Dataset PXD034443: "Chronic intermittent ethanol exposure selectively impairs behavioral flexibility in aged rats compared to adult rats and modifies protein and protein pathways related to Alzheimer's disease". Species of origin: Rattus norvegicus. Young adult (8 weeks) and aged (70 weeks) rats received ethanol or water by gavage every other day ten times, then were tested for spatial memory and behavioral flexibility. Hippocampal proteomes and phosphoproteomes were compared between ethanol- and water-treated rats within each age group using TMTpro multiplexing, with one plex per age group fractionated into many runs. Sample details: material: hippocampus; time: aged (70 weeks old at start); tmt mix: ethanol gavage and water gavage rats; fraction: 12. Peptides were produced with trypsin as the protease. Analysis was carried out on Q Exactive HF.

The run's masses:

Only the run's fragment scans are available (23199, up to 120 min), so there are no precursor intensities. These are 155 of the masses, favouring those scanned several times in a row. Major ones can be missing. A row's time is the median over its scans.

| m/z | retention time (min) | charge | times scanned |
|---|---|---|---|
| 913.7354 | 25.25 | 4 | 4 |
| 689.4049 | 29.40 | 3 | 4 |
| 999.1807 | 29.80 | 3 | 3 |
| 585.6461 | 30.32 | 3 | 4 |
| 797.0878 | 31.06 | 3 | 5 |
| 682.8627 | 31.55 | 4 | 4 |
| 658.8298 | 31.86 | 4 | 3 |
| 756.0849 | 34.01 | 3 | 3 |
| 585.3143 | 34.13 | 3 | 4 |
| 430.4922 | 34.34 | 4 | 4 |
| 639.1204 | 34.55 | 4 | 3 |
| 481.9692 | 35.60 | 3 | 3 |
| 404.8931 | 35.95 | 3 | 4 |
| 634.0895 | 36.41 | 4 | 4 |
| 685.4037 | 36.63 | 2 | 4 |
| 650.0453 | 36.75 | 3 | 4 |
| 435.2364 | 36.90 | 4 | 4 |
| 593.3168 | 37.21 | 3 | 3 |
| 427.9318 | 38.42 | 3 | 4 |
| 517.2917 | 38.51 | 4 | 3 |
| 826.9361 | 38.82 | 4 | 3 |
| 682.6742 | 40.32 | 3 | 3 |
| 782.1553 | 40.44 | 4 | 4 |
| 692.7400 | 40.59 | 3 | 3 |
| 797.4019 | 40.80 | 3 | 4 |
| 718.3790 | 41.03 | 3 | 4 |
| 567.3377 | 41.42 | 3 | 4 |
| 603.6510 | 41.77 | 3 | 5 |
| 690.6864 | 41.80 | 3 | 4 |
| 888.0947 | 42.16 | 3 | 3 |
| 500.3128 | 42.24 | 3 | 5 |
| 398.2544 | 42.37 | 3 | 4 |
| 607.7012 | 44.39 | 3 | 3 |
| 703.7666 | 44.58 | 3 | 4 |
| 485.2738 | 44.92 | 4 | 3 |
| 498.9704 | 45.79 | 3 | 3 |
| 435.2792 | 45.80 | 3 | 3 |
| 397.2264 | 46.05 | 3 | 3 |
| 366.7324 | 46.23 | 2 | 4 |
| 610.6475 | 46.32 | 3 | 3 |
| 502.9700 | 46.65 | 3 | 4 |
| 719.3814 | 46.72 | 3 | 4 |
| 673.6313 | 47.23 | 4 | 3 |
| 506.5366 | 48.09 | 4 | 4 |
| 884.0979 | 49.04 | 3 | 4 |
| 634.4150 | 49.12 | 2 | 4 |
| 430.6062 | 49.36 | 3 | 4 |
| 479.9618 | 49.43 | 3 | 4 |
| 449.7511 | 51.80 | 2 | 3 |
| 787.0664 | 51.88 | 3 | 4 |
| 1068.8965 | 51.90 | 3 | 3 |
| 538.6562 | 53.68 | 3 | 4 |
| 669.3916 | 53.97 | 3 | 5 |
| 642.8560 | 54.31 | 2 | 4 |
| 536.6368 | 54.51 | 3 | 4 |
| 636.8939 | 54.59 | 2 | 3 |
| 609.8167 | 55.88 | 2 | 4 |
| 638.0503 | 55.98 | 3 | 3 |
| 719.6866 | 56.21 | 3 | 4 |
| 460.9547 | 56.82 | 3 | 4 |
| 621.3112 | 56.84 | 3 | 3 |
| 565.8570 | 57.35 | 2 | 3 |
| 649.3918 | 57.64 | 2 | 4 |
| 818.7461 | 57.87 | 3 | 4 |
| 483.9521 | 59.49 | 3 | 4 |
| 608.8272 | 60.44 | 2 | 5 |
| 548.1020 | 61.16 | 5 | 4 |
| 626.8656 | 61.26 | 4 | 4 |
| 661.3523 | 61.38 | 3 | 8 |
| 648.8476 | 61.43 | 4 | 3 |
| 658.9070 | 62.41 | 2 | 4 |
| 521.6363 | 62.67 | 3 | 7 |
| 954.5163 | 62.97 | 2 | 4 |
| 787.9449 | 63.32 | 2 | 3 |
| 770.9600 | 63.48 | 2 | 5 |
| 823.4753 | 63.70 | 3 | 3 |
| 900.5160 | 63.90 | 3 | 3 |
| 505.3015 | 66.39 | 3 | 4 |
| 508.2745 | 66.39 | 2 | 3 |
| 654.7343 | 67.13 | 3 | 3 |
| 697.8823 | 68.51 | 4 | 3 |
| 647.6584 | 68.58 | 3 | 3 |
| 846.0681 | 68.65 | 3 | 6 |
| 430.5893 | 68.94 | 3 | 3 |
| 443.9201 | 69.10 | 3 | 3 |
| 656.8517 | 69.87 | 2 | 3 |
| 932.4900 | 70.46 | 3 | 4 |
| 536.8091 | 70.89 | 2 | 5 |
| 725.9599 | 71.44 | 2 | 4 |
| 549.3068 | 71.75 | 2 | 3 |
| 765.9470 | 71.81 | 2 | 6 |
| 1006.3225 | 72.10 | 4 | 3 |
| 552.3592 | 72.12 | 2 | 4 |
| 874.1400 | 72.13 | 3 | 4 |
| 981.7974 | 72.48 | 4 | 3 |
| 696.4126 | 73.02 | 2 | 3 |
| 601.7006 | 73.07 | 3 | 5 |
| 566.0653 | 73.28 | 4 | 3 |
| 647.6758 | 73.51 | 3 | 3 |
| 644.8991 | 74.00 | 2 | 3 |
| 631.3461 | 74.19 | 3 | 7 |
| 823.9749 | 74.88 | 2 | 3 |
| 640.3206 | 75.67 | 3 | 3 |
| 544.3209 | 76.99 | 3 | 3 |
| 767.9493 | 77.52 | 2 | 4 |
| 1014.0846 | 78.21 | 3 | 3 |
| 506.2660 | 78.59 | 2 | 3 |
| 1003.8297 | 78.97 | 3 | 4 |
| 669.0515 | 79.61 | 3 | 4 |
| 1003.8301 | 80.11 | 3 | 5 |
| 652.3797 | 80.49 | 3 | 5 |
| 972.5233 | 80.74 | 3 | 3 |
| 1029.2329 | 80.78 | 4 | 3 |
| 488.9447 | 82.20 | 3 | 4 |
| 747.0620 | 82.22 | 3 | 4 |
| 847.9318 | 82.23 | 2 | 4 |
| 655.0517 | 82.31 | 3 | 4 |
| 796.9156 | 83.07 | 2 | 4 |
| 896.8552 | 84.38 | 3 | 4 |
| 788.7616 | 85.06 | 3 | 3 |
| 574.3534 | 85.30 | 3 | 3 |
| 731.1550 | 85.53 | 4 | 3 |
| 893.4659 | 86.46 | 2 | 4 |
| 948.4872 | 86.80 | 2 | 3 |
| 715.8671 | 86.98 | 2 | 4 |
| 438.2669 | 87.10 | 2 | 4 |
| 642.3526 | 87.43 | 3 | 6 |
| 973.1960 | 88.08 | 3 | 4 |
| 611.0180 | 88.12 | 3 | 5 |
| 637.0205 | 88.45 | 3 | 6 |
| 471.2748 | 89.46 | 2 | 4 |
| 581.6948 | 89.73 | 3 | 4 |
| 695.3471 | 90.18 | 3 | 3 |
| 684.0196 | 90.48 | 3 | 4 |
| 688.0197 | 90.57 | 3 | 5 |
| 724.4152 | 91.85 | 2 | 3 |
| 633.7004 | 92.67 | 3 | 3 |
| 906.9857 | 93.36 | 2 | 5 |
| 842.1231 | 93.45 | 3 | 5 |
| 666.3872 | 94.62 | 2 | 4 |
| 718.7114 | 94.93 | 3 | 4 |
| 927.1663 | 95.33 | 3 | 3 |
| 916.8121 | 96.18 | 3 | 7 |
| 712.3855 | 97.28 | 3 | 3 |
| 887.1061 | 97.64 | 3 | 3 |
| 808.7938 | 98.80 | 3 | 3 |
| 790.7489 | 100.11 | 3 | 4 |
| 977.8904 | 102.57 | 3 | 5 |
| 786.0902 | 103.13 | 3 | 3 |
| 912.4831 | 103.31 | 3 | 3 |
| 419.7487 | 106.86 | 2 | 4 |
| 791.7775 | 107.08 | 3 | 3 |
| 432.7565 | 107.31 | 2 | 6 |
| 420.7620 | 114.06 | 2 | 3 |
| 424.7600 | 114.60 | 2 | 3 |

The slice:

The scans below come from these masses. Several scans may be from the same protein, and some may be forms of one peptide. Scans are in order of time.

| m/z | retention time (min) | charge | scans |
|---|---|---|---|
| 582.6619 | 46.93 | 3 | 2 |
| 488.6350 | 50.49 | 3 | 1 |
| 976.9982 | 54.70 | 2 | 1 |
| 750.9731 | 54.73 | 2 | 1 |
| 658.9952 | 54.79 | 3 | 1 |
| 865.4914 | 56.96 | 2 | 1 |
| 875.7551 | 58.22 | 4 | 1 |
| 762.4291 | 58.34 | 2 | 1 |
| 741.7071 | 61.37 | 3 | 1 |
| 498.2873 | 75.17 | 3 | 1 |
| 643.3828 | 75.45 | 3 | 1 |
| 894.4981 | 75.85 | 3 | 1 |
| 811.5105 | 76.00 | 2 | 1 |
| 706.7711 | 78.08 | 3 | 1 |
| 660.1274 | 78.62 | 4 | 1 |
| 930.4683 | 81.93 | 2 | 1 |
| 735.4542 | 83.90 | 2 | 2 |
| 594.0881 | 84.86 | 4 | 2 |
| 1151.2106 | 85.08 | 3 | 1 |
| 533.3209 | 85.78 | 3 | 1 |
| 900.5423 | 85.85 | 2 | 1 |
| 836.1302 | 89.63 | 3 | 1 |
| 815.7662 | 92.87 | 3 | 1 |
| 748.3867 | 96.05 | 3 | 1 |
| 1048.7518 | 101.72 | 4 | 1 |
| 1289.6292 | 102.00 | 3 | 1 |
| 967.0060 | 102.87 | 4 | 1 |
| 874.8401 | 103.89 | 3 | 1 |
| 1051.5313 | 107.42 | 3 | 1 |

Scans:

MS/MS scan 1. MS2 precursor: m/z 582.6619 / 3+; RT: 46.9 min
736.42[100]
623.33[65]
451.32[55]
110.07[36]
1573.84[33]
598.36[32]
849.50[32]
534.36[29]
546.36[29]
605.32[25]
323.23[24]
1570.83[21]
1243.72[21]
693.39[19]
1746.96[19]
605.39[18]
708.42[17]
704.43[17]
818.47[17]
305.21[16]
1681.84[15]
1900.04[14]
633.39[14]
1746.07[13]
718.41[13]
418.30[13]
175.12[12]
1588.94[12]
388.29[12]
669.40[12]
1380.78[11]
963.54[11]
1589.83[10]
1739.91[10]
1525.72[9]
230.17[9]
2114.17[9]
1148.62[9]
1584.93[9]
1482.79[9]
Peak labels:
whole tag: 305.21
y1: 451.32
y2-CH4SO: 534.36
y2: 598.36
b4-H2O: 605.32
y3-CH4SO: 605.39
b4: 623.33
y3: 669.40
a5: 708.42
b5-H2O: 718.41
b5: 736.42
b6: 849.50
b7: 963.54
b9: 1148.62
Rank 1: [+304.2071]-SSGSLLNNAM[+15.9949]K[+304.2071]
Match probability: 99%
Other contenders: nothing close
Source protein: Alpha-1-inhibitor 3 (A1i3, P14046) (or a close relative)

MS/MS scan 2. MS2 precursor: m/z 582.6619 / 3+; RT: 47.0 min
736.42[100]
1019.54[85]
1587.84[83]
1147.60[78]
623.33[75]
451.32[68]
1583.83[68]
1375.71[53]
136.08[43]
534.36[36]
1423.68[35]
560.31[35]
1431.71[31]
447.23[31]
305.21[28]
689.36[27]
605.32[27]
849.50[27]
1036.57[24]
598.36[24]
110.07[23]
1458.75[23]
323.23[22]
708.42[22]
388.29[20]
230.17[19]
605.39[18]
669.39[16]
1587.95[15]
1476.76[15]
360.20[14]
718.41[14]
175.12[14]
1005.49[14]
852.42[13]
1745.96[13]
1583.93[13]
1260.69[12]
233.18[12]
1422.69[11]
The same precursor as scan 1 and at about the same time. The peaks in common include scan 1's b4, b5, b6, y1, y2 and y3.
Peak labels:
whole tag: 305.21
y1: 451.32
y2-CH4SO: 534.36
y2: 598.36
b4-H2O: 605.32
y3-CH4SO: 605.39
b4: 623.33
y3: 669.39
a5: 708.42
b5-H2O: 718.41
b5: 736.42
b6: 849.50
precursor: 1745.96
Rank 1: [+304.2071]-SSGSLLNNAM[+15.9949]K[+304.2071]
Match probability: 99%
Other contenders: nothing close
Source protein: Alpha-1-inhibitor 3 (A1i3, P14046) (or a close relative)

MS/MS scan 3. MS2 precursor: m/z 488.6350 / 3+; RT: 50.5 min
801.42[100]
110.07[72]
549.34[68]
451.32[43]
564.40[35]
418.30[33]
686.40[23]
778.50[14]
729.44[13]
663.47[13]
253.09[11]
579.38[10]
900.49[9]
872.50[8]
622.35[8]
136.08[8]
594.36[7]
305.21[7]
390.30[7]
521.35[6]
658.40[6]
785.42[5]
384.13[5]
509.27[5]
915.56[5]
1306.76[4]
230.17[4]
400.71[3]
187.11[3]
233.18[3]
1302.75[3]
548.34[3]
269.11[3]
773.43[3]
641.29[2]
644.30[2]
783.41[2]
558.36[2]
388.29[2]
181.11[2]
Peak labels:
imm. H: 110.07
int HD: 253.09
int MH: 269.11
whole tag: 305.21
int MHD: 384.13
a1: 390.30
b1: 418.30
y1: 451.32
a2: 521.35
b2: 549.34
y2: 564.40
a3: 658.40
y3: 663.47
b3: 686.40
a4: 773.43
y4: 778.50
b4-H2O: 783.41
b4: 801.42
a5: 872.50
b5: 900.49
y5: 915.56
Rank 1: [+304.2071]-IMHDVIK[+304.2071]
Match probability: 99%
Other contenders: nothing close
Source protein: Syntaxin-binding protein 1 (Stxbp1, P61765)

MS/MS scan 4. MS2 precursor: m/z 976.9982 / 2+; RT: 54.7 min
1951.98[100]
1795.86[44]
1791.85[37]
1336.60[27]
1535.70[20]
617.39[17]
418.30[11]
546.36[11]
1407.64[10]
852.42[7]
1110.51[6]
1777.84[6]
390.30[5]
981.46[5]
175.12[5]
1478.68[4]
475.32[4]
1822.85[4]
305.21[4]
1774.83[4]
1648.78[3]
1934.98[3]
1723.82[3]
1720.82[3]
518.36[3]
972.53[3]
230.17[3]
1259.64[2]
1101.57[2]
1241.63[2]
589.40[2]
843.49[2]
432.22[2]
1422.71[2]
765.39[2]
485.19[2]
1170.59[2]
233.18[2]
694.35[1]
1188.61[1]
Peak labels:
y1: 175.12
whole tag: 305.21
a1: 390.30
b1: 418.30
y4: 432.22
b2: 475.32
int PEEE: 485.19
a3: 518.36
b3: 546.36
a4: 589.40
b4: 617.39
y6: 694.35
y7: 765.39
b6: 843.49
y8: 852.42
b7: 972.53
y9: 981.46
b8: 1101.57
y10: 1110.51
b9-H2O: 1170.59
b9: 1188.61
b10-H2O: 1241.63
b10: 1259.64
y12: 1336.60
y13: 1407.64
b11: 1422.71
y14: 1478.68
y15: 1535.70
Rank 1: [+304.2071]-LGAAPEEESAYVAGER
Match probability: 99%
Other contenders: nothing close
Source protein: NSFL1 cofactor p47 (Nsfl1c, O35987)

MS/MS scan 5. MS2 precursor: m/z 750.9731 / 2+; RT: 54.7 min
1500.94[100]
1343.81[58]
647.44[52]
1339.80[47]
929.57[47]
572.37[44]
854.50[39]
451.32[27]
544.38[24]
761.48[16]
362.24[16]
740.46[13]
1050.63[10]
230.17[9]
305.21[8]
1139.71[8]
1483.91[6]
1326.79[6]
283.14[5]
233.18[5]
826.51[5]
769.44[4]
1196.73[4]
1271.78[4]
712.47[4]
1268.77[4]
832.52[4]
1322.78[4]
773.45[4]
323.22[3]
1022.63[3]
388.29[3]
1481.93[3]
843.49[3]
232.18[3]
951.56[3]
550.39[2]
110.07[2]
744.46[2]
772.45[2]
Peak labels:
int PAN: 283.14
whole tag: 305.21
b1: 362.24
y1: 451.32
a3: 544.38
y2: 550.39
b3: 572.37
y3: 647.44
a5: 712.47
b5: 740.46
y4-NH3: 744.46
y4: 761.48
a6: 826.51
y5: 832.52
b6: 854.50
y6: 929.57
b7: 951.56
a8: 1022.63
b8: 1050.63
y8: 1139.71
precursor: 1500.94
Rank 1: [+304.2071]-GPLPANPVK[+304.2071]
Match probability: 99%
Other contenders: nothing close
Source protein: Dipeptidyl peptidase 2 (Dpp7, Q9EPB1)

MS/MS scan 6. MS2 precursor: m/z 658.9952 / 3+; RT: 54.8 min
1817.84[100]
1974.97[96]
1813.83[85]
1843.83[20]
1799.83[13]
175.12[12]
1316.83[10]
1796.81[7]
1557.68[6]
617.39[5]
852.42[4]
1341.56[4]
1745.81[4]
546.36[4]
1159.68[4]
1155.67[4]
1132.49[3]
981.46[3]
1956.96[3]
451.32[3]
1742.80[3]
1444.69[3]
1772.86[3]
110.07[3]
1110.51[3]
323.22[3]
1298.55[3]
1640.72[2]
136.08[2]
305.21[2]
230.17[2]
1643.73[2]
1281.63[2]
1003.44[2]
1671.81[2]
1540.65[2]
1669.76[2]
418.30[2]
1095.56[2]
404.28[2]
Peak labels:
imm. Y: 136.08
y1: 175.12
whole tag: 305.21
b1: 418.30
b3: 546.36
b4: 617.39
y8: 852.42
y9: 981.46
y10: 1132.49
b10: 1281.63
y12-NH3: 1341.56
b11: 1444.69
y15-NH3: 1540.65
y15: 1557.68
b14: 1671.81
precursor: 1974.97
Rank 1: [+304.2071]-LGAAPEEESAYVAGER, carrying a sodium ion in place of a proton (+21.982 Da) at an undetermined site
Match probability: 40%
Other contenders: nothing close
Source protein: NSFL1 cofactor p47 (Nsfl1c, O35987), if the peptide is right

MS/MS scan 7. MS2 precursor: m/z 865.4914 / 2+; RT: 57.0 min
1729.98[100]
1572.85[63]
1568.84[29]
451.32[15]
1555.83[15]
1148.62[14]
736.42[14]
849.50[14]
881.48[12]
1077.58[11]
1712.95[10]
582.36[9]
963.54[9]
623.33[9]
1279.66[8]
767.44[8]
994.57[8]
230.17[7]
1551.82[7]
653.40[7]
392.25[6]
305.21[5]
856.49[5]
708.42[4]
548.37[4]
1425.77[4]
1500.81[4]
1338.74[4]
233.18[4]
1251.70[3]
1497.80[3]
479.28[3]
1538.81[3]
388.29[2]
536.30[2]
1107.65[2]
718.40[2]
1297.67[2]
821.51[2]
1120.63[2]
Relative to scan 1, this peptide measures about 16.00 Da lighter. Shared peaks include that scan's b4, b5, b6, b7, b9 and y1. Shifted by that mass: that scan's y2 to 582.36, y3 to 653.40.
Peak labels:
whole tag: 305.21
b1: 392.25
y1: 451.32
b2: 479.28
b3: 536.30
y2: 582.36
b4: 623.33
y3: 653.40
a5: 708.42
b5-H2O: 718.40
b5: 736.42
y4: 767.44
a6: 821.51
b6: 849.50
precursor-H2O++: 856.49
y5: 881.48
b7: 963.54
y6: 994.57
b8: 1077.58
y7: 1107.65
a9: 1120.63
b9: 1148.62
y9: 1251.70
b10: 1279.66
y10: 1338.74
precursor: 1729.98
Rank 1: [+304.2071]-SSGSLLNNAMK[+304.2071]
Match probability: 99%
Other contenders: nothing close
Source protein: Alpha-1-inhibitor 3 (A1i3, P14046) (or a close relative)

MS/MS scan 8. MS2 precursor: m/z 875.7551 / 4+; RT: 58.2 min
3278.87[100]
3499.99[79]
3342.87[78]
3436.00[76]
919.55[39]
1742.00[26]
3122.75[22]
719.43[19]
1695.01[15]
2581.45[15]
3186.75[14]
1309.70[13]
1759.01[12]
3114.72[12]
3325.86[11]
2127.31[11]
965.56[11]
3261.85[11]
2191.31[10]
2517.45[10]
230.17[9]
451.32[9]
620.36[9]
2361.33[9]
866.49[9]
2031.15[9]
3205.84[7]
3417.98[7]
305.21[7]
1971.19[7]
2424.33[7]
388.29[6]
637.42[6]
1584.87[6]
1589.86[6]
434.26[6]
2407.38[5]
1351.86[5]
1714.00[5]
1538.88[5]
Peak labels:
whole tag: 305.21
b1: 434.26
y1: 451.32
b3: 620.36
y3: 637.42
b4: 719.43
b5: 866.49
y6: 919.55
b6: 965.56
b9: 1309.70
y7: 1351.86
y10-CH4SO: 1695.01
a10: 1714.00
b10: 1742.00
y10: 1759.01
y11-CH4SO: 2127.31
y11: 2191.31
y13: 2407.38
y14-H2O: 2517.45
b14: 2581.45
precursor: 3499.99
Rank 1: [+304.2071]-ESVVFVQTDK[+304.2071]PM[+15.9949]YK[+304.2071]PGQSVK[+304.2071]
Match probability: 99%
Other contenders: nothing close
Source protein: Alpha-1-inhibitor 3 (A1i3, P14046) (or a close relative)

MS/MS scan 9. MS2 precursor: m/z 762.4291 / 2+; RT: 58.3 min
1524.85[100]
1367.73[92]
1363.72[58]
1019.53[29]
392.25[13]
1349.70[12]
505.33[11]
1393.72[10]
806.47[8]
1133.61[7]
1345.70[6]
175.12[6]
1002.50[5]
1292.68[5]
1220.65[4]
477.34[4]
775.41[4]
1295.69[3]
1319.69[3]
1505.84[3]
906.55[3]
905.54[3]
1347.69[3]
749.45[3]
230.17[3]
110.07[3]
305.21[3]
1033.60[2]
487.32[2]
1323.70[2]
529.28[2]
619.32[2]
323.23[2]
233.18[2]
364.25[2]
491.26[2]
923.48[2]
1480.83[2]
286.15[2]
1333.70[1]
Peak labels:
y1: 175.12
y2-NH3: 286.15
whole tag: 305.21
a1: 364.25
b1: 392.25
a2: 477.34
b2-H2O: 487.32
y4: 491.26
b2: 505.33
int PFGVQ: 529.28
y5: 619.32
b4: 749.45
y7: 775.41
b5: 806.47
b6: 905.54
b6 13C: 906.55
y9-NH3: 1002.50
y9: 1019.53
b7: 1033.60
Rank 1: [+304.2071]-SLPFGVQSTQR
Match probability: 99%
Other contenders: nothing close
Source protein: Dipeptidyl peptidase 2 (Dpp7, Q9EPB1)

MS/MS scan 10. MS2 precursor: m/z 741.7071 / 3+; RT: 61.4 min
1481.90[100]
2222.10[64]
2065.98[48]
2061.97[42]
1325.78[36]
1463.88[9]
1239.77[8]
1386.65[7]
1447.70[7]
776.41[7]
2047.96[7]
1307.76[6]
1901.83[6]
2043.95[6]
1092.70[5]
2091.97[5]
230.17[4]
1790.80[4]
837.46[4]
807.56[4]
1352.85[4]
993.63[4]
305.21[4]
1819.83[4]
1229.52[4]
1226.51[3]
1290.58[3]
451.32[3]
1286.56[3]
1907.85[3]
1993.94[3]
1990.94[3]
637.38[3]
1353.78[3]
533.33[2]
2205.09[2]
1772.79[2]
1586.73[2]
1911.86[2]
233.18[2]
Peak labels:
whole tag: 305.21
y1: 451.32
b2: 533.33
y3: 637.38
b4: 776.41
y5: 837.46
b10: 1386.65
y11: 1447.70
b12: 1586.73
b14: 1772.79
y14: 1819.83
Rank 1: [+304.2071]-VEQDLAMGTDAEGEK[+304.2071] with a sodium ion in place of a proton (+21.982 Da); the site is not settled
Match probability: 40%
Other contenders: nothing close
Source protein: Syntaxin-binding protein 1 (Stxbp1, P61765), if the peptide is right

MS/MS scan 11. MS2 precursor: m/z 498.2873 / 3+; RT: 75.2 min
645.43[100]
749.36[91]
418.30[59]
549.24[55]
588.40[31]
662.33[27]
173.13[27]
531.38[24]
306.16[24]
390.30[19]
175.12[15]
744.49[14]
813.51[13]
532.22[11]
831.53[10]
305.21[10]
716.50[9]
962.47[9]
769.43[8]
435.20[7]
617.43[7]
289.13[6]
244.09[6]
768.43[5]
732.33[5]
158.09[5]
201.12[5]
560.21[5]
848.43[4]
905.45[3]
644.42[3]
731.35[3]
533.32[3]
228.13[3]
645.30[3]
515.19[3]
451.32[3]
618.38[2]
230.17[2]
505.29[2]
Peak labels:
y1-NH3: 158.09
int SL-CO: 173.13
y1: 175.12
int SL: 201.12
int LN: 228.13
int NE: 244.09
y2-NH3: 289.13
whole tag: 305.21
y2: 306.16
a1: 390.30
b1: 418.30
y3: 435.20
b2: 531.38
y4-NH3: 532.22
y4: 549.24
b3: 588.40
a4: 617.43
y5-NH3: 645.30
b4: 645.43
y5: 662.33
a5: 716.50
y6-H2O: 731.35
y6-NH3: 732.33
b5: 744.49
y6: 749.36
b6-H2O: 813.51
b6: 831.53
y7: 848.43
y8: 905.45
y9: 962.47
Rank 1: [+304.2071]-ILGGVSLNEMR
Match probability: 99%
Other contenders: nothing close
Source protein: Syntaxin-binding protein 1 (Stxbp1, P61765)

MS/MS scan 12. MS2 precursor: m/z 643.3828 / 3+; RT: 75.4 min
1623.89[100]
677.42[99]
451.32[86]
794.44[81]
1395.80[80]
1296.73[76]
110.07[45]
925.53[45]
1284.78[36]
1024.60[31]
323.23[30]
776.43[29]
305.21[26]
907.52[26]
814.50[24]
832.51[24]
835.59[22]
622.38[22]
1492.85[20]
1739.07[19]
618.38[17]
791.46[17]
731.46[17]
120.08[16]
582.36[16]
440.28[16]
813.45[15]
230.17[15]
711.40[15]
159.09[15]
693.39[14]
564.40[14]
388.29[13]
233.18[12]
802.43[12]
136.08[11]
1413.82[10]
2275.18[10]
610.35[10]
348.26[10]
Peak labels:
imm. F: 120.08
whole tag: 305.21
int IVIN: 440.28
y1: 451.32
a3: 582.36
b3: 610.35
y3: 677.42
b4-H2O: 693.39
b4: 711.40
y4: 791.46
b5-H2O: 794.44
b6-H2O: 907.52
b6: 925.53
b7: 1024.60
Rank 1: [+304.2071]-TFGTTIVINPEK[+304.2071]
Match probability: 99%
Other contenders: nothing close
Source protein: Cullin-4A (Cul4a, B2RYJ3)

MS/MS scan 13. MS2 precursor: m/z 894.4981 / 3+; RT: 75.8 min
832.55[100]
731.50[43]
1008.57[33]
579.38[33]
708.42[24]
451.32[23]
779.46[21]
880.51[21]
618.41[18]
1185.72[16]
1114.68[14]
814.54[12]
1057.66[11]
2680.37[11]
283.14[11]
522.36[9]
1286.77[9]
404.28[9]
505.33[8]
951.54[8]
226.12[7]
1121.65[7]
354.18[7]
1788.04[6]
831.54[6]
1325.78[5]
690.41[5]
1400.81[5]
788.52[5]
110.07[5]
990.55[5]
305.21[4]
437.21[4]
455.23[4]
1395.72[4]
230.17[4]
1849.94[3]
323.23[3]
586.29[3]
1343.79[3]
Peak labels:
int PQ: 226.12
int PQG: 283.14
whole tag: 305.21
int PQGA: 354.18
b1: 404.28
y1: 451.32
int PQGAT: 455.23
b2: 505.33
y2: 522.36
y3: 579.38
b3: 618.41
y4-H2O: 690.41
y4: 708.42
b4: 731.50
y5: 779.46
b5-H2O: 814.54
b5: 832.55
y6: 880.51
y7: 951.54
y8-H2O: 990.55
y8: 1008.57
b7: 1057.66
b8: 1114.68
y9: 1121.65
b9: 1185.72
b10: 1286.77
b11-H2O: 1325.78
b11: 1343.79
y12: 1395.72
b12: 1400.81
y17: 1849.94
Rank 1: [+304.2071]-VTLLTPQGATGGC[+57.0215]IGATAEGAK[+304.2071]
Match probability: 99%
Other contenders: nothing close
Source protein: UPF3B, regulator of nonsense mediated mRNA decay (Upf3b, A0A0U1RRP3)

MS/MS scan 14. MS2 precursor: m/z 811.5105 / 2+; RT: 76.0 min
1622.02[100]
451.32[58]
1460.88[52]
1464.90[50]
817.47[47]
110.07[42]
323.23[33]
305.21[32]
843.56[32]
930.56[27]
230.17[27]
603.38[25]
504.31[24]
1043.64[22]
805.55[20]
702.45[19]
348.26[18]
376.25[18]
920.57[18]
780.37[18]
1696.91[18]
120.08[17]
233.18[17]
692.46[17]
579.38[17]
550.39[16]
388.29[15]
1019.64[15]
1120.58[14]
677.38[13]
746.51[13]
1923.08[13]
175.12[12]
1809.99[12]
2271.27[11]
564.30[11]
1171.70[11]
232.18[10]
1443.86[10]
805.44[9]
Peak labels:
whole tag: 305.21
a1: 348.26
b1: 376.25
y1: 451.32
b2: 504.31
y2: 579.38
b3: 603.38
y3: 692.46
b4: 702.45
y4: 805.55
b5: 817.47
y5: 920.57
b6: 930.56
y6: 1019.64
b7: 1043.64
b8: 1171.70
precursor: 1622.02
Rank 1: [+304.2071]-AQVVDLLQK[+304.2071]
Match probability: 99%
Other contenders: nothing close
Source protein: Golgin B1 (Golgb1, G3V6A8)

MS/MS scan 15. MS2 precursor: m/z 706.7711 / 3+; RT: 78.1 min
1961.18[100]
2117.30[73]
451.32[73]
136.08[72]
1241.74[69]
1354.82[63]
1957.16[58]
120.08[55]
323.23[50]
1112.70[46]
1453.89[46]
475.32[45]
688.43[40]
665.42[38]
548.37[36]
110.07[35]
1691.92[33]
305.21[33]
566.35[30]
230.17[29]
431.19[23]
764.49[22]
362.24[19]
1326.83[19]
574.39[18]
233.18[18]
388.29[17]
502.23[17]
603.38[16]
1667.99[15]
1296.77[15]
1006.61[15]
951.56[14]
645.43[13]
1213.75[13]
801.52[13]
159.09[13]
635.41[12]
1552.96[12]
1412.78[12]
Peak labels:
imm. F: 120.08
whole tag: 305.21
y1: 451.32
y2: 566.35
y3: 665.42
y4: 764.49
y6: 1006.61
b4: 1112.70
a5: 1213.75
b5: 1241.74
a6: 1326.83
b6: 1354.82
b7: 1453.89
b8: 1552.96
b9: 1667.99
Rank 1: [+304.2071]-K[+304.2071]LFDELVVDK[+304.2071]
Match probability: 99%
Other contenders: nothing close
Source protein: Alpha-1-inhibitor 3 (A1i3, P14046) (or a close relative)

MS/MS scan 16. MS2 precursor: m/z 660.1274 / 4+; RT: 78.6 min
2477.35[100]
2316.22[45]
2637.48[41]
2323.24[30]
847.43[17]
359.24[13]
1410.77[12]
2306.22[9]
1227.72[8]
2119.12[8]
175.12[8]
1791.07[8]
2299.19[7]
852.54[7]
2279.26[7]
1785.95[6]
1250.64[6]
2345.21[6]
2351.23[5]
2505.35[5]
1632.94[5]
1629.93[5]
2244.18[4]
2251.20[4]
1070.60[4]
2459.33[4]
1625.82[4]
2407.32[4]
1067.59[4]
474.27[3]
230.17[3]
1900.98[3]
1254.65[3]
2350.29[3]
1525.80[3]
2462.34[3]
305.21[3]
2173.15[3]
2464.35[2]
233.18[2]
Peak labels:
y1: 175.12
whole tag: 305.21
y3: 359.24
y4: 474.27
y7: 847.43
b2: 852.54
b5: 1227.72
y9: 1410.77
y10: 1525.80
y12: 1785.95
b7: 1791.07
y13: 1900.98
b11: 2279.26
b12: 2350.29
precursor: 2637.48
Rank 1: [+304.2071]-K[+304.2071]DLFDMK[+304.2071]PFEDALR
Match probability: 99%
Other contenders: nothing close
Source protein: SHC-transforming protein 3 (Shc3, O70143)

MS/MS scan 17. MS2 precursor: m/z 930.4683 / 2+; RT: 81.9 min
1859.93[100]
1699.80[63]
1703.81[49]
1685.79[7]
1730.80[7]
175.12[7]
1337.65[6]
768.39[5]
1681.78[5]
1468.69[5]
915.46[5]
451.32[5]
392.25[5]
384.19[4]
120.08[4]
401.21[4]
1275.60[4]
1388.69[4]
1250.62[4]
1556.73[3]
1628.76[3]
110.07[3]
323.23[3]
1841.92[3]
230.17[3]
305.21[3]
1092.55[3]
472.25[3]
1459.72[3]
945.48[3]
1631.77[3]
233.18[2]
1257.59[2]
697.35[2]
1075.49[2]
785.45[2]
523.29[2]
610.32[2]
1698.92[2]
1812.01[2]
Peak labels:
imm. F: 120.08
y1: 175.12
whole tag: 305.21
y3-NH3: 384.19
b1: 392.25
y3: 401.21
y4: 472.25
b2: 523.29
b3: 610.32
b4: 697.35
b5: 768.39
y7: 785.45
b6: 915.46
y8: 945.48
b7: 1075.49
y9: 1092.55
y11: 1250.62
b9-H2O: 1257.59
b9: 1275.60
y12: 1337.65
b10: 1388.69
b11: 1459.72
y13: 1468.69
precursor: 1859.93
Rank 1: [+304.2071]-SMSSAFC[+57.0215]SLLAPER
Match probability: 99%
Other contenders: nothing close
Source protein: Ras and Rab interactor 1 (Rin1, M0R999)

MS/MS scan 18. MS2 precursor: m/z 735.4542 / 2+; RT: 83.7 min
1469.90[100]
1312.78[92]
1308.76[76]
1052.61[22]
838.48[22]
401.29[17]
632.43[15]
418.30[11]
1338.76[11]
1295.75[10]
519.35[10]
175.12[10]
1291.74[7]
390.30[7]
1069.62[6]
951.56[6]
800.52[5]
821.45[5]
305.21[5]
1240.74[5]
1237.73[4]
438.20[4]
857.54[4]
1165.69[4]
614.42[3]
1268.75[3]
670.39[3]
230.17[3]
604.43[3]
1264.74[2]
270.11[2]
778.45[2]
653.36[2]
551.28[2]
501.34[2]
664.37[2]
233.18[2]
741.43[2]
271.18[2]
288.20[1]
Peak labels:
y1: 175.12
int GPD: 270.11
y2-NH3: 271.18
y2: 288.20
whole tag: 305.21
a1: 390.30
y3: 401.29
b1: 418.30
int PAGPD: 438.20
b2-H2O: 501.34
b2: 519.35
int PAGPDI: 551.28
a3: 604.43
b3-H2O: 614.42
b3: 632.43
y6-NH3: 653.36
y6: 670.39
y7: 741.43
b5: 800.52
y8-NH3: 821.45
y8: 838.48
b6: 857.54
y9: 951.56
y10: 1052.61
b8: 1069.62
precursor: 1469.90
Rank 1: [+304.2071]-ITLPAGPDILR
Match probability: 99%
Other contenders: nothing close
Source protein: Mal, T-cell differentiation protein 2 (Mal2, A0ABK0LCG0)

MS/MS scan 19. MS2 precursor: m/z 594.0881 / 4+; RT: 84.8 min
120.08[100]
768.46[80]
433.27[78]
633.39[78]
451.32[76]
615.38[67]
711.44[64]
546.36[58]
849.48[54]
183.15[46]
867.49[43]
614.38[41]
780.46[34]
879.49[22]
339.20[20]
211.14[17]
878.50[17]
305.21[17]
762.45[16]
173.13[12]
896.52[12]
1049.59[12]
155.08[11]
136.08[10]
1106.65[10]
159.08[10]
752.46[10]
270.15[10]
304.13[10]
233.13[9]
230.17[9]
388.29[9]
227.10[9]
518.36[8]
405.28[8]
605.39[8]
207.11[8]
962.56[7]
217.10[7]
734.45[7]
Peak labels:
imm. F: 120.08
imm. Y: 136.08
int GP: 155.08
int SA: 159.08
int PI-CO: 183.15
int PI: 211.14
int EP: 227.10
whole tag: 305.21
int PIQ: 339.20
a1: 405.28
b1: 433.27
y1: 451.32
a2: 518.36
b2: 546.36
a3: 605.39
y2: 614.38
b3-H2O: 615.38
b3: 633.39
y3: 711.44
a4: 752.46
b4-H2O: 762.45
y4: 768.46
b4: 780.46
b5-H2O: 849.48
b5: 867.49
y5-NH3: 879.49
y5: 896.52
b6-H2O: 962.56
b7-H2O: 1049.59
y7: 1106.65
Rank 1: [+304.2071]-QLSFSLSAEPIQGPYK[+304.2071]
Match probability: 99%
Other contenders: nothing close
Source protein: Alpha-1-inhibitor 3 (A1i3, P14046) (or a close relative)

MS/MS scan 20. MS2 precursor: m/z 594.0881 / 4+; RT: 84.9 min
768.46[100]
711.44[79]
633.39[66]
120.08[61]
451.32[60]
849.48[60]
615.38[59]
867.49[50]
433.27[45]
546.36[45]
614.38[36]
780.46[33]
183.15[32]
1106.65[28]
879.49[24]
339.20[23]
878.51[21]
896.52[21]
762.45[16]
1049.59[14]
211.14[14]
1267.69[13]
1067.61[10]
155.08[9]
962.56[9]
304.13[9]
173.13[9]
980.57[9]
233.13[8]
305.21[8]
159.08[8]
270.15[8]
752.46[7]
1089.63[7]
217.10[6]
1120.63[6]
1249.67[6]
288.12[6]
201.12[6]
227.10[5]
The same precursor as scan 19 and at about the same time. Recurring here: that scan's b4, b5, y1, y2, y3, y4, y5 and y7.
Peak labels:
imm. F: 120.08
int GP: 155.08
int SA: 159.08
int LS-CO: 173.13
int PI-CO: 183.15
int LS: 201.12
int PI: 211.14
int EP: 227.10
int SAE: 288.12
whole tag: 305.21
int PIQ: 339.20
b1: 433.27
y1: 451.32
b2: 546.36
y2: 614.38
b3-H2O: 615.38
b3: 633.39
y3: 711.44
a4: 752.46
b4-H2O: 762.45
y4: 768.46
b4: 780.46
b5-H2O: 849.48
b5: 867.49
y5-NH3: 879.49
y5: 896.52
b6-H2O: 962.56
b6: 980.57
b7-H2O: 1049.59
b7: 1067.61
y7-NH3: 1089.63
y7: 1106.65
b8-H2O: 1120.63
b9-H2O: 1249.67
b9: 1267.69
Rank 1: [+304.2071]-QLSFSLSAEPIQGPYK[+304.2071]
Match probability: 99%
Other contenders: nothing close
Source protein: Alpha-1-inhibitor 3 (A1i3, P14046) (or a close relative)

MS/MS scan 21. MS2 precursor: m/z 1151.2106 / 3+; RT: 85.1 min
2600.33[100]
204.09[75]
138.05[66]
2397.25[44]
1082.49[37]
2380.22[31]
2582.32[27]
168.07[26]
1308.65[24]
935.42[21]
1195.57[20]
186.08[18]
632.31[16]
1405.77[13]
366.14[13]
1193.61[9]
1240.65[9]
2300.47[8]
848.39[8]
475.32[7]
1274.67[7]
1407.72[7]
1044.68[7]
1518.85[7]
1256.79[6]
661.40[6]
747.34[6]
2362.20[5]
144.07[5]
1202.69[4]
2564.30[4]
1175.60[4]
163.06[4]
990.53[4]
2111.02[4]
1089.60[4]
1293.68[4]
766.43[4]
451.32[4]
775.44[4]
Peak labels:
HexNAc fragment oxonium: 138.05
HexNAc fragment oxonium: 144.07
HexNAc-2H2O oxonium: 168.07
HexNAc-H2O oxonium: 186.08
HexNAc oxonium: 204.09
HexHexNAc oxonium: 366.14
b2: 475.32
y6: 632.31
b3: 661.40
y7: 747.34
b4: 775.44
y8: 848.39
y9: 935.42
b6: 990.53
y10: 1082.49
b7: 1089.60
y11: 1195.57
b8: 1202.69
y12: 1308.65
y13: 1407.72
Y0: 2397.25
Y1: 2600.33
Rank 1: [+304.2071]-GLWN[+1054.3700]NTVLIFSTDNGGQTR
Match probability: 90%
Other contenders: nothing close
Source protein: Arylsulfatase B (Arsb, P50430)

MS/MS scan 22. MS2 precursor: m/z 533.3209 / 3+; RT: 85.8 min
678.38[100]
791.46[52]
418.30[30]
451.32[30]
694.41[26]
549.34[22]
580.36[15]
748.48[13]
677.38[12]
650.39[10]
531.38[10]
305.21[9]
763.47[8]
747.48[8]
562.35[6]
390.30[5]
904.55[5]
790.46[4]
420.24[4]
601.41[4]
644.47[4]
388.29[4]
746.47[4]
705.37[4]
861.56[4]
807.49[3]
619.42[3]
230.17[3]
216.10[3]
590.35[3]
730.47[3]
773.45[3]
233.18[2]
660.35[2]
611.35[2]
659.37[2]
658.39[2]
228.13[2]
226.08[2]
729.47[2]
Peak labels:
int LN: 228.13
whole tag: 305.21
a1: 390.30
b1: 418.30
y1: 451.32
b2: 549.34
y2-H2O: 562.35
y2: 580.36
a3: 650.39
y3-NH3: 677.38
b3: 678.38
y3: 694.41
a4: 763.47
b4-H2O: 773.45
y4-NH3: 790.46
b4: 791.46
y4: 807.49
b5: 904.55
Rank 1: [+304.2071]-LMELLNEK[+304.2071]
Match probability: 99%
Other contenders: nothing close
Source protein: DEP domain containing MTOR-interacting protein (Deptor, F1M8Y4)

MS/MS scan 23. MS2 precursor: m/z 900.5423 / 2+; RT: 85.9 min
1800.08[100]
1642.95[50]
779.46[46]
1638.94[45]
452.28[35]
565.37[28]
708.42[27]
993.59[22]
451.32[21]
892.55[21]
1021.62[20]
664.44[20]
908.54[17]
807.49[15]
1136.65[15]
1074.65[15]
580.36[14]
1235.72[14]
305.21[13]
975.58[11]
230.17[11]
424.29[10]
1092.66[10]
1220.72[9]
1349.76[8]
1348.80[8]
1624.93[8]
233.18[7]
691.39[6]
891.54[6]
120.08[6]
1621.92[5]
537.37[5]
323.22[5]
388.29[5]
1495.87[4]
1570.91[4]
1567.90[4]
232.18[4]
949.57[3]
Peak labels:
imm. F: 120.08
whole tag: 305.21
a1: 424.29
y1: 451.32
b1: 452.28
a2: 537.37
b2: 565.37
y2: 580.36
b3: 664.44
y3-NH3: 691.39
y3: 708.42
b4: 779.46
y4: 807.49
precursor-H2O++: 891.54
b5: 892.55
y5: 908.54
b6-H2O: 975.58
b6: 993.59
y6: 1021.62
b7-H2O: 1074.65
b7: 1092.66
y7: 1136.65
b8: 1220.72
y8: 1235.72
y9: 1348.80
b9: 1349.76
precursor: 1800.08
Rank 1: [+304.2071]-FIVDLTVQEK[+304.2071]
Match probability: 99%
Other contenders: nothing close
Source protein: Eukaryotic translation elongation factor 1 epsilon-1 (Eef1e1, A0A8I6AE61)

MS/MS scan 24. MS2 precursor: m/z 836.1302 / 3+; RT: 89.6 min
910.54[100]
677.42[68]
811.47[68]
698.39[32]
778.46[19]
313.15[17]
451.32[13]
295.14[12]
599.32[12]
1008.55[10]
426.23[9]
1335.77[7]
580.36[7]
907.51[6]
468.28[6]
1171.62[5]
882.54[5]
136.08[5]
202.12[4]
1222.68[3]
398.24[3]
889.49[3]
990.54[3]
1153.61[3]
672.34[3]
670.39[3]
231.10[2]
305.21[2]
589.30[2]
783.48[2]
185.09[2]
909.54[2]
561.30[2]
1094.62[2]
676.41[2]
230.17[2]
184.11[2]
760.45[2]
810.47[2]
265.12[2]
Peak labels:
imm. Y: 136.08
int PS: 185.09
int TE: 231.10
int YT: 265.12
int PSQ-H2O: 295.14
whole tag: 305.21
int PSQ: 313.15
int PSQL: 426.23
y1: 451.32
b1: 468.28
y2: 580.36
int PSQLY: 589.30
b2: 599.32
a3: 670.39
y3: 677.42
b3: 698.39
y4-H2O: 760.45
y4: 778.46
a4: 783.48
b4: 811.47
a5: 882.54
y5-H2O: 889.49
y5: 907.51
b5: 910.54
y6-H2O: 990.54
y6: 1008.55
b7: 1094.62
y7-H2O: 1153.61
y7: 1171.62
b8: 1222.68
b9: 1335.77
Rank 1: [+304.2071]-YMVLVPSQLYTETPEK[+304.2071]
Match probability: 99%
Other contenders: nothing close
Source protein: Alpha-1-inhibitor 3 (A1i3, P14046) (or a close relative)

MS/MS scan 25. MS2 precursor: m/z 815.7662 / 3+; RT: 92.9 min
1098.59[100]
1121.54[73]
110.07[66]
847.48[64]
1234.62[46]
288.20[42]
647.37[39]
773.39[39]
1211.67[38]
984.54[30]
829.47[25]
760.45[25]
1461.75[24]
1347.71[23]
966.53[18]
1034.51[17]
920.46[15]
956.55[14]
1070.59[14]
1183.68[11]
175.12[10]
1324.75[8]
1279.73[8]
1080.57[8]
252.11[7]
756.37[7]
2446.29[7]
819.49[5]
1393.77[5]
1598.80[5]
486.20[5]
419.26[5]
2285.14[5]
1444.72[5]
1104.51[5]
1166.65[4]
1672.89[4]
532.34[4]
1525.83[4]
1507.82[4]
Peak labels:
imm. H: 110.07
y1: 175.12
int HN: 252.11
y2: 288.20
b1: 419.26
int PWSD: 486.20
b2: 532.34
b3: 647.37
y6-NH3: 756.37
b4: 760.45
y6: 773.39
a5: 819.49
b5-H2O: 829.47
b5: 847.48
y7: 920.46
a6: 956.55
b6-H2O: 966.53
b6: 984.54
y8: 1034.51
a7: 1070.59
b7-H2O: 1080.57
b7: 1098.59
y9-NH3: 1104.51
y9: 1121.54
a8: 1183.68
b8: 1211.67
y10: 1234.62
b9: 1324.75
y11: 1347.71
b10-H2O: 1393.77
y12-NH3: 1444.72
y12: 1461.75
b11-H2O: 1507.82
b11: 1525.83
y13: 1598.80
b12: 1672.89
Rank 1: [+304.2071]-NLDLSHNLISNFPWSDLR
Match probability: 99%
Other contenders: nothing close
Source protein: Immunoglobulin superfamily containing leucine-rich repeat protein 2 (Islr2, M0R4G0)

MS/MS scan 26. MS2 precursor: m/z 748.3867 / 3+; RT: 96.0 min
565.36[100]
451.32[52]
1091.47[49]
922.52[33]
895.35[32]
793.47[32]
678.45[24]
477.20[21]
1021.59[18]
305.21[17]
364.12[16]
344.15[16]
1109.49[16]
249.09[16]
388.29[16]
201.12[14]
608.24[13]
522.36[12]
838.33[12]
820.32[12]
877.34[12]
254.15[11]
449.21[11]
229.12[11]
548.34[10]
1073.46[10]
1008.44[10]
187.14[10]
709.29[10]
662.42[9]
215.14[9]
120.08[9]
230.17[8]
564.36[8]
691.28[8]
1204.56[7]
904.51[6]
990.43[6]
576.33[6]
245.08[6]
Peak labels:
int IT-CO: 187.14
int DI-CO: 201.12
int IT: 215.14
int DI: 229.12
int ED: 245.08
b2: 249.09
whole tag: 305.21
int VED: 344.15
b3: 364.12
a4: 449.21
y1: 451.32
b4: 477.20
y2-NH3: 548.34
y2: 565.36
b5: 608.24
y3: 678.45
b6-H2O: 691.28
b6: 709.29
y4: 793.47
b7-H2O: 820.32
b7: 838.33
b8-H2O: 877.34
b8: 895.35
y5-H2O: 904.51
y5: 922.52
b9-H2O: 990.43
b9: 1008.44
y6: 1021.59
b10-H2O: 1091.47
b10: 1109.49
b11-H2O: 1204.56
Rank 1: M[+15.9949]TDIMTEGITIVEDINK[+304.2071]
Match probability: 99%
Other contenders: nothing close
Source protein: Syntaxin-binding protein 1 (Stxbp1, P61765)

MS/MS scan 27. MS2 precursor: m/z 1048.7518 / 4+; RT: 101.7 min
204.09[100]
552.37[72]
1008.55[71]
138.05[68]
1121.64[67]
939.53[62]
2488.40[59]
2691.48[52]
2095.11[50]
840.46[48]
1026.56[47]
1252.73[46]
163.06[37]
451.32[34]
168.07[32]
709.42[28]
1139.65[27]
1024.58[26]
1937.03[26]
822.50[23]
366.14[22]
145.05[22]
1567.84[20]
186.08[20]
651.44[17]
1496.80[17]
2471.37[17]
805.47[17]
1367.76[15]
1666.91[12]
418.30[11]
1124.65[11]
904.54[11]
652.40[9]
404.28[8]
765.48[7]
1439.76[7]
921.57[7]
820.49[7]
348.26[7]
Peak labels:
HexNAc fragment oxonium: 138.05
HexNAc-2H2O oxonium: 168.07
HexNAc-H2O oxonium: 186.08
HexNAc oxonium: 204.09
HexHexNAc oxonium: 366.14
b1: 418.30
y1: 451.32
y2: 552.37
y3: 651.44
b3: 652.40
b4: 709.42
y4: 765.48
y5-NH3: 805.47
y5: 822.50
b5: 840.46
y6-NH3: 904.54
y6: 921.57
b6: 939.53
b7-H2O: 1008.55
b7: 1026.56
b8: 1139.65
b9: 1252.73
b10: 1367.76
b11: 1496.80
b12: 1567.84
b13: 1666.91
b16: 1937.03
Y0: 2488.40
Y1: 2691.48
Rank 1: [+304.2071]-IYAGMVSLLDEAVGN[+1702.5813]VTK[+304.2071] isolated at M+1
Match probability: 90%
Other contenders: nothing close
Source protein: Arylsulfatase B (Arsb, P50430)

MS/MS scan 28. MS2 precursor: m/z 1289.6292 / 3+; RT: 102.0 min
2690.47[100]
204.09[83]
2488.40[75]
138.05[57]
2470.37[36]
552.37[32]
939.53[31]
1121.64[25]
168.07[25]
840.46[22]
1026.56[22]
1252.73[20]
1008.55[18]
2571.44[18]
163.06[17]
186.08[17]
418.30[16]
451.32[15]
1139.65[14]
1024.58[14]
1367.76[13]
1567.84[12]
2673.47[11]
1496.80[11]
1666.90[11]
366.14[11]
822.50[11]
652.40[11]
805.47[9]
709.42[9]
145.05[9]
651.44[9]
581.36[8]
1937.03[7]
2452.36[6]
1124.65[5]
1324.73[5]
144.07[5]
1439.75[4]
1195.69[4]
Peak labels: no ion series assigned
Rank 1: unassigned

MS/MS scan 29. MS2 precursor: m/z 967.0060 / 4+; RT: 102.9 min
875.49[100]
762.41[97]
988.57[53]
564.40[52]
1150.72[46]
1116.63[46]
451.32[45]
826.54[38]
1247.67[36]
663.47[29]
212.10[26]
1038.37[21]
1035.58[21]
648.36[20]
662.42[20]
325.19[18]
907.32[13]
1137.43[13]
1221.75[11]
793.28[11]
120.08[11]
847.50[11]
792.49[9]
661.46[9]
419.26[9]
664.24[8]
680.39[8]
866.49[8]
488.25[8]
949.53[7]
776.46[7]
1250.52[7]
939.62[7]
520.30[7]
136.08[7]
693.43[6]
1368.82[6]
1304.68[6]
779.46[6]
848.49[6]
Peak labels:
imm. F: 120.08
imm. Y: 136.08
int PN: 212.10
int PNI: 325.19
b1: 419.26
y1: 451.32
int PNIY: 488.25
b2: 520.30
y2: 564.40
b3: 648.36
y3: 663.47
int PYGC[+57.0215]GE: 664.24
b4: 762.41
y4: 826.54
a5: 847.50
b5: 875.49
y5: 939.62
b6: 988.57
b7: 1116.63
y7: 1150.72
y8: 1221.75
b8: 1247.67
y9: 1368.82
Rank 1: [+304.2071]-NTQNLIQMPYGC[+57.0215]GEQN[+0.9840]MVLFAPNIYVLK[+304.2071]
Match probability: 65%
Other contenders: [+304.2071]-NTQNLIQMPYGC[+57.0215]GEQ[+0.9840]NMVLFAPNIYVLK[+304.2071] (confidence 15%); [+304.2071]-NTQNLIQMPYGC[+57.0215]GEQNMVLFAPNIYVLK[+304.2071] isolated at M+1 (confidence 10%)
Source protein: Alpha-1-inhibitor 3 (A1i3, P14046) (or a close relative)

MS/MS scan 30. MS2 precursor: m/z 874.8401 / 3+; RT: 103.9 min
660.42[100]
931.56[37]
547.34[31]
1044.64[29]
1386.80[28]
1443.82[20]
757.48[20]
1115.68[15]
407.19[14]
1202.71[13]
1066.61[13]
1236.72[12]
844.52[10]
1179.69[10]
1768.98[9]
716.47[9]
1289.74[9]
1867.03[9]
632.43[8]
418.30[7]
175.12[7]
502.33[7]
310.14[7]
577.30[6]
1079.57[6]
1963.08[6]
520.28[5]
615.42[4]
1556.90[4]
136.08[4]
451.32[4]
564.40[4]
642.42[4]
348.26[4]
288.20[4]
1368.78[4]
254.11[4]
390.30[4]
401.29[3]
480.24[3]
Peak labels:
y1: 175.12
y2: 288.20
int PPD: 310.14
a1: 390.30
y3: 401.29
int PPPD: 407.19
b1: 418.30
int PPDLG: 480.24
y4: 502.33
int PPPDL: 520.28
b2: 547.34
int PPPDLG: 577.30
y5: 615.42
a3: 632.43
b3-H2O: 642.42
b3: 660.42
y6: 716.47
b4: 757.48
y7: 844.52
y8: 931.56
y9: 1044.64
b7: 1066.61
y10: 1115.68
b8: 1179.69
y11: 1202.71
b9: 1236.72
y12: 1289.74
y13-H2O: 1368.78
y13: 1386.80
y14: 1443.82
y15: 1556.90
y17: 1768.98
y19: 1963.08
Rank 1: [+304.2071]-IELPPPDLGPSSALSQTLTLLR
Match probability: 99%
Other contenders: nothing close
Source protein: Conserved oligomeric Golgi complex subunit 6 (Cog6, Q68FP9)

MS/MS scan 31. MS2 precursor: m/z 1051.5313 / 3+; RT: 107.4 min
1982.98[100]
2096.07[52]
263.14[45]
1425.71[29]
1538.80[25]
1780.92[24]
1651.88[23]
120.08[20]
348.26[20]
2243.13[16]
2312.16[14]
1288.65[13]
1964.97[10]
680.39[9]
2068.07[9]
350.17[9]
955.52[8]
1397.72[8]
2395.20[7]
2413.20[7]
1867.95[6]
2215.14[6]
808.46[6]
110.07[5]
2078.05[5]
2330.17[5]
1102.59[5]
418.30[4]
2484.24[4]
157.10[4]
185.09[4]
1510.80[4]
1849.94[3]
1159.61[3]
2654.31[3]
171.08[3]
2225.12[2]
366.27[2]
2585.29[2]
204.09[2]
Peak labels:
imm. H: 110.07
imm. F: 120.08
int SP-CO: 157.10
int SP: 185.09
y2: 263.14
y3: 350.17
b1: 418.30
b3: 680.39
b4: 808.46
b5: 955.52
b6: 1102.59
b7: 1159.61
b8: 1288.65
a9: 1397.72
b9: 1425.71
a10: 1510.80
b10: 1538.80
b11: 1651.88
b12: 1780.92
b13-H2O: 1849.94
b13: 1867.95
b14-H2O: 1964.97
b14: 1982.98
a15: 2068.07
b15-H2O: 2078.05
b15: 2096.07
a16: 2215.14
b16-H2O: 2225.12
b16: 2243.13
b17-H2O: 2312.16
b17: 2330.17
b18-H2O: 2413.20
b19-H2O: 2484.24
b20-H2O: 2585.29
Rank 1: [+304.2071]-LFDQFFGEHLLESDLFSTATSLSPF
Match probability: 99%
Other contenders: nothing close
Source protein: Alpha-crystallin B chain (Cryab, P23928)

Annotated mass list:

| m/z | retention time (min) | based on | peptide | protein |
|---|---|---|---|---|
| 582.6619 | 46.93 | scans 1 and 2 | [+304.2071]-SSGSLLNNAM[+15.9949]K[+304.2071] | A1i3 (or a close relative) |
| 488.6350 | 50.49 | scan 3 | [+304.2071]-IMHDVIK[+304.2071] | Stxbp1 |
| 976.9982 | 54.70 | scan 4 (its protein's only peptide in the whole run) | [+304.2071]-LGAAPEEESAYVAGER | Nsfl1c (rests on one peptide) |
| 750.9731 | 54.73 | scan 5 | [+304.2071]-GPLPANPVK[+304.2071] | Dpp7 |
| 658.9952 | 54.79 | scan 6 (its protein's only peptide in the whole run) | [+304.2071]-LGAAPEEESAYVAGER, carrying a sodium ion in place of a proton (+21.982 Da) at an undetermined site (only a guess) | Nsfl1c, if the peptide is right (rests on one peptide) |
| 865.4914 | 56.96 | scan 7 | [+304.2071]-SSGSLLNNAMK[+304.2071] | A1i3 (or a close relative) |
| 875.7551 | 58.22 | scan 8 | [+304.2071]-ESVVFVQTDK[+304.2071]PM[+15.9949]YK[+304.2071]PGQSVK[+304.2071] | A1i3 (or a close relative) |
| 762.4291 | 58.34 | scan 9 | [+304.2071]-SLPFGVQSTQR | Dpp7 |
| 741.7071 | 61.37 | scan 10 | [+304.2071]-VEQDLAMGTDAEGEK[+304.2071] and a sodium ion in place of a proton (+21.982 Da), position not fixed by the fragments (only a guess) | Stxbp1, if the peptide is right |
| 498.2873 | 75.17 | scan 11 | [+304.2071]-ILGGVSLNEMR | Stxbp1 |
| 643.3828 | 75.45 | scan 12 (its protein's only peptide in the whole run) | [+304.2071]-TFGTTIVINPEK[+304.2071] | Cul4a (rests on one peptide) |
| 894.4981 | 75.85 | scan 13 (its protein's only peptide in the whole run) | [+304.2071]-VTLLTPQGATGGC[+57.0215]IGATAEGAK[+304.2071] | Upf3b (rests on one peptide) |
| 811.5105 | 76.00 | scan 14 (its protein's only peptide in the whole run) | [+304.2071]-AQVVDLLQK[+304.2071] | Golgb1 (rests on one peptide) |
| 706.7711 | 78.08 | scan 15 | [+304.2071]-K[+304.2071]LFDELVVDK[+304.2071] | A1i3 (or a close relative) |
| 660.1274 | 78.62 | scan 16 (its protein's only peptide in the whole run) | [+304.2071]-K[+304.2071]DLFDMK[+304.2071]PFEDALR | Shc3 (rests on one peptide) |
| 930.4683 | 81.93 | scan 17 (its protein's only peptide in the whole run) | [+304.2071]-SMSSAFC[+57.0215]SLLAPER | Rin1 (rests on one peptide) |
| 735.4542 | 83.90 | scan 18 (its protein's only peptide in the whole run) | [+304.2071]-ITLPAGPDILR | Mal2 (rests on one peptide) |
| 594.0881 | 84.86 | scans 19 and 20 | [+304.2071]-QLSFSLSAEPIQGPYK[+304.2071] | A1i3 (or a close relative) |
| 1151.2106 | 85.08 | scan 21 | [+304.2071]-GLWN[+1054.3700]NTVLIFSTDNGGQTR | Arsb |
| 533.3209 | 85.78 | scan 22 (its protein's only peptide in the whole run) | [+304.2071]-LMELLNEK[+304.2071] | Deptor (rests on one peptide) |
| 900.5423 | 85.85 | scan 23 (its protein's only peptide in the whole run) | [+304.2071]-FIVDLTVQEK[+304.2071] | Eef1e1 (rests on one peptide) |
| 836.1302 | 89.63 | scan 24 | [+304.2071]-YMVLVPSQLYTETPEK[+304.2071] | A1i3 (or a close relative) |
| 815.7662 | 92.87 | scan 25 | [+304.2071]-NLDLSHNLISNFPWSDLR | Islr2 |
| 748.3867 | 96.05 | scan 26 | M[+15.9949]TDIMTEGITIVEDINK[+304.2071] | Stxbp1 |
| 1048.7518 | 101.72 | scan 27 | [+304.2071]-IYAGMVSLLDEAVGN[+1702.5813]VTK[+304.2071] isolated at M+1 | Arsb |
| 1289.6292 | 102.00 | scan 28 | unknown | - |
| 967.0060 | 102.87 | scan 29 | [+304.2071]-NTQNLIQMPYGC[+57.0215]GEQN[+0.9840]MVLFAPNIYVLK[+304.2071] (uncertain) | A1i3 (or a close relative) |
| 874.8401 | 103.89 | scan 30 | [+304.2071]-IELPPPDLGPSSALSQTLTLLR | Cog6 |
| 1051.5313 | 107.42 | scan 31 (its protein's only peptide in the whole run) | [+304.2071]-LFDQFFGEHLLESDLFSTATSLSPF | Cryab (rests on one peptide) |

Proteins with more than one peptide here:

- Scans 1, 2, 7, 8, 15, 19, 20, 24 and 29: 6 peptides of Alpha-1-inhibitor 3 (A1i3, P14046). These scans cover residues 31-46, 72-81, 126-145, 189-204, 964-991 and 1085-1095 of its 1477 residues. Each could also come from a close relative.
- Scans 3, 11 and 26: 3 peptides of Syntaxin-binding protein 1 (Stxbp1, P61765). These scans cover residues 14-20, 47-63 and 541-551 of its 594 residues. Scan 10 may belong here too.
- Scans 5 and 9: 2 peptides of Dipeptidyl peptidase 2 (Dpp7, Q9EPB1). These scans cover residues 123-133 and 292-300 of its 500 residues.
- Scans 21 and 27: 2 peptides of Arylsulfatase B (Arsb, P50430). These scans cover residues 260-277 and 283-301 of its 528 residues.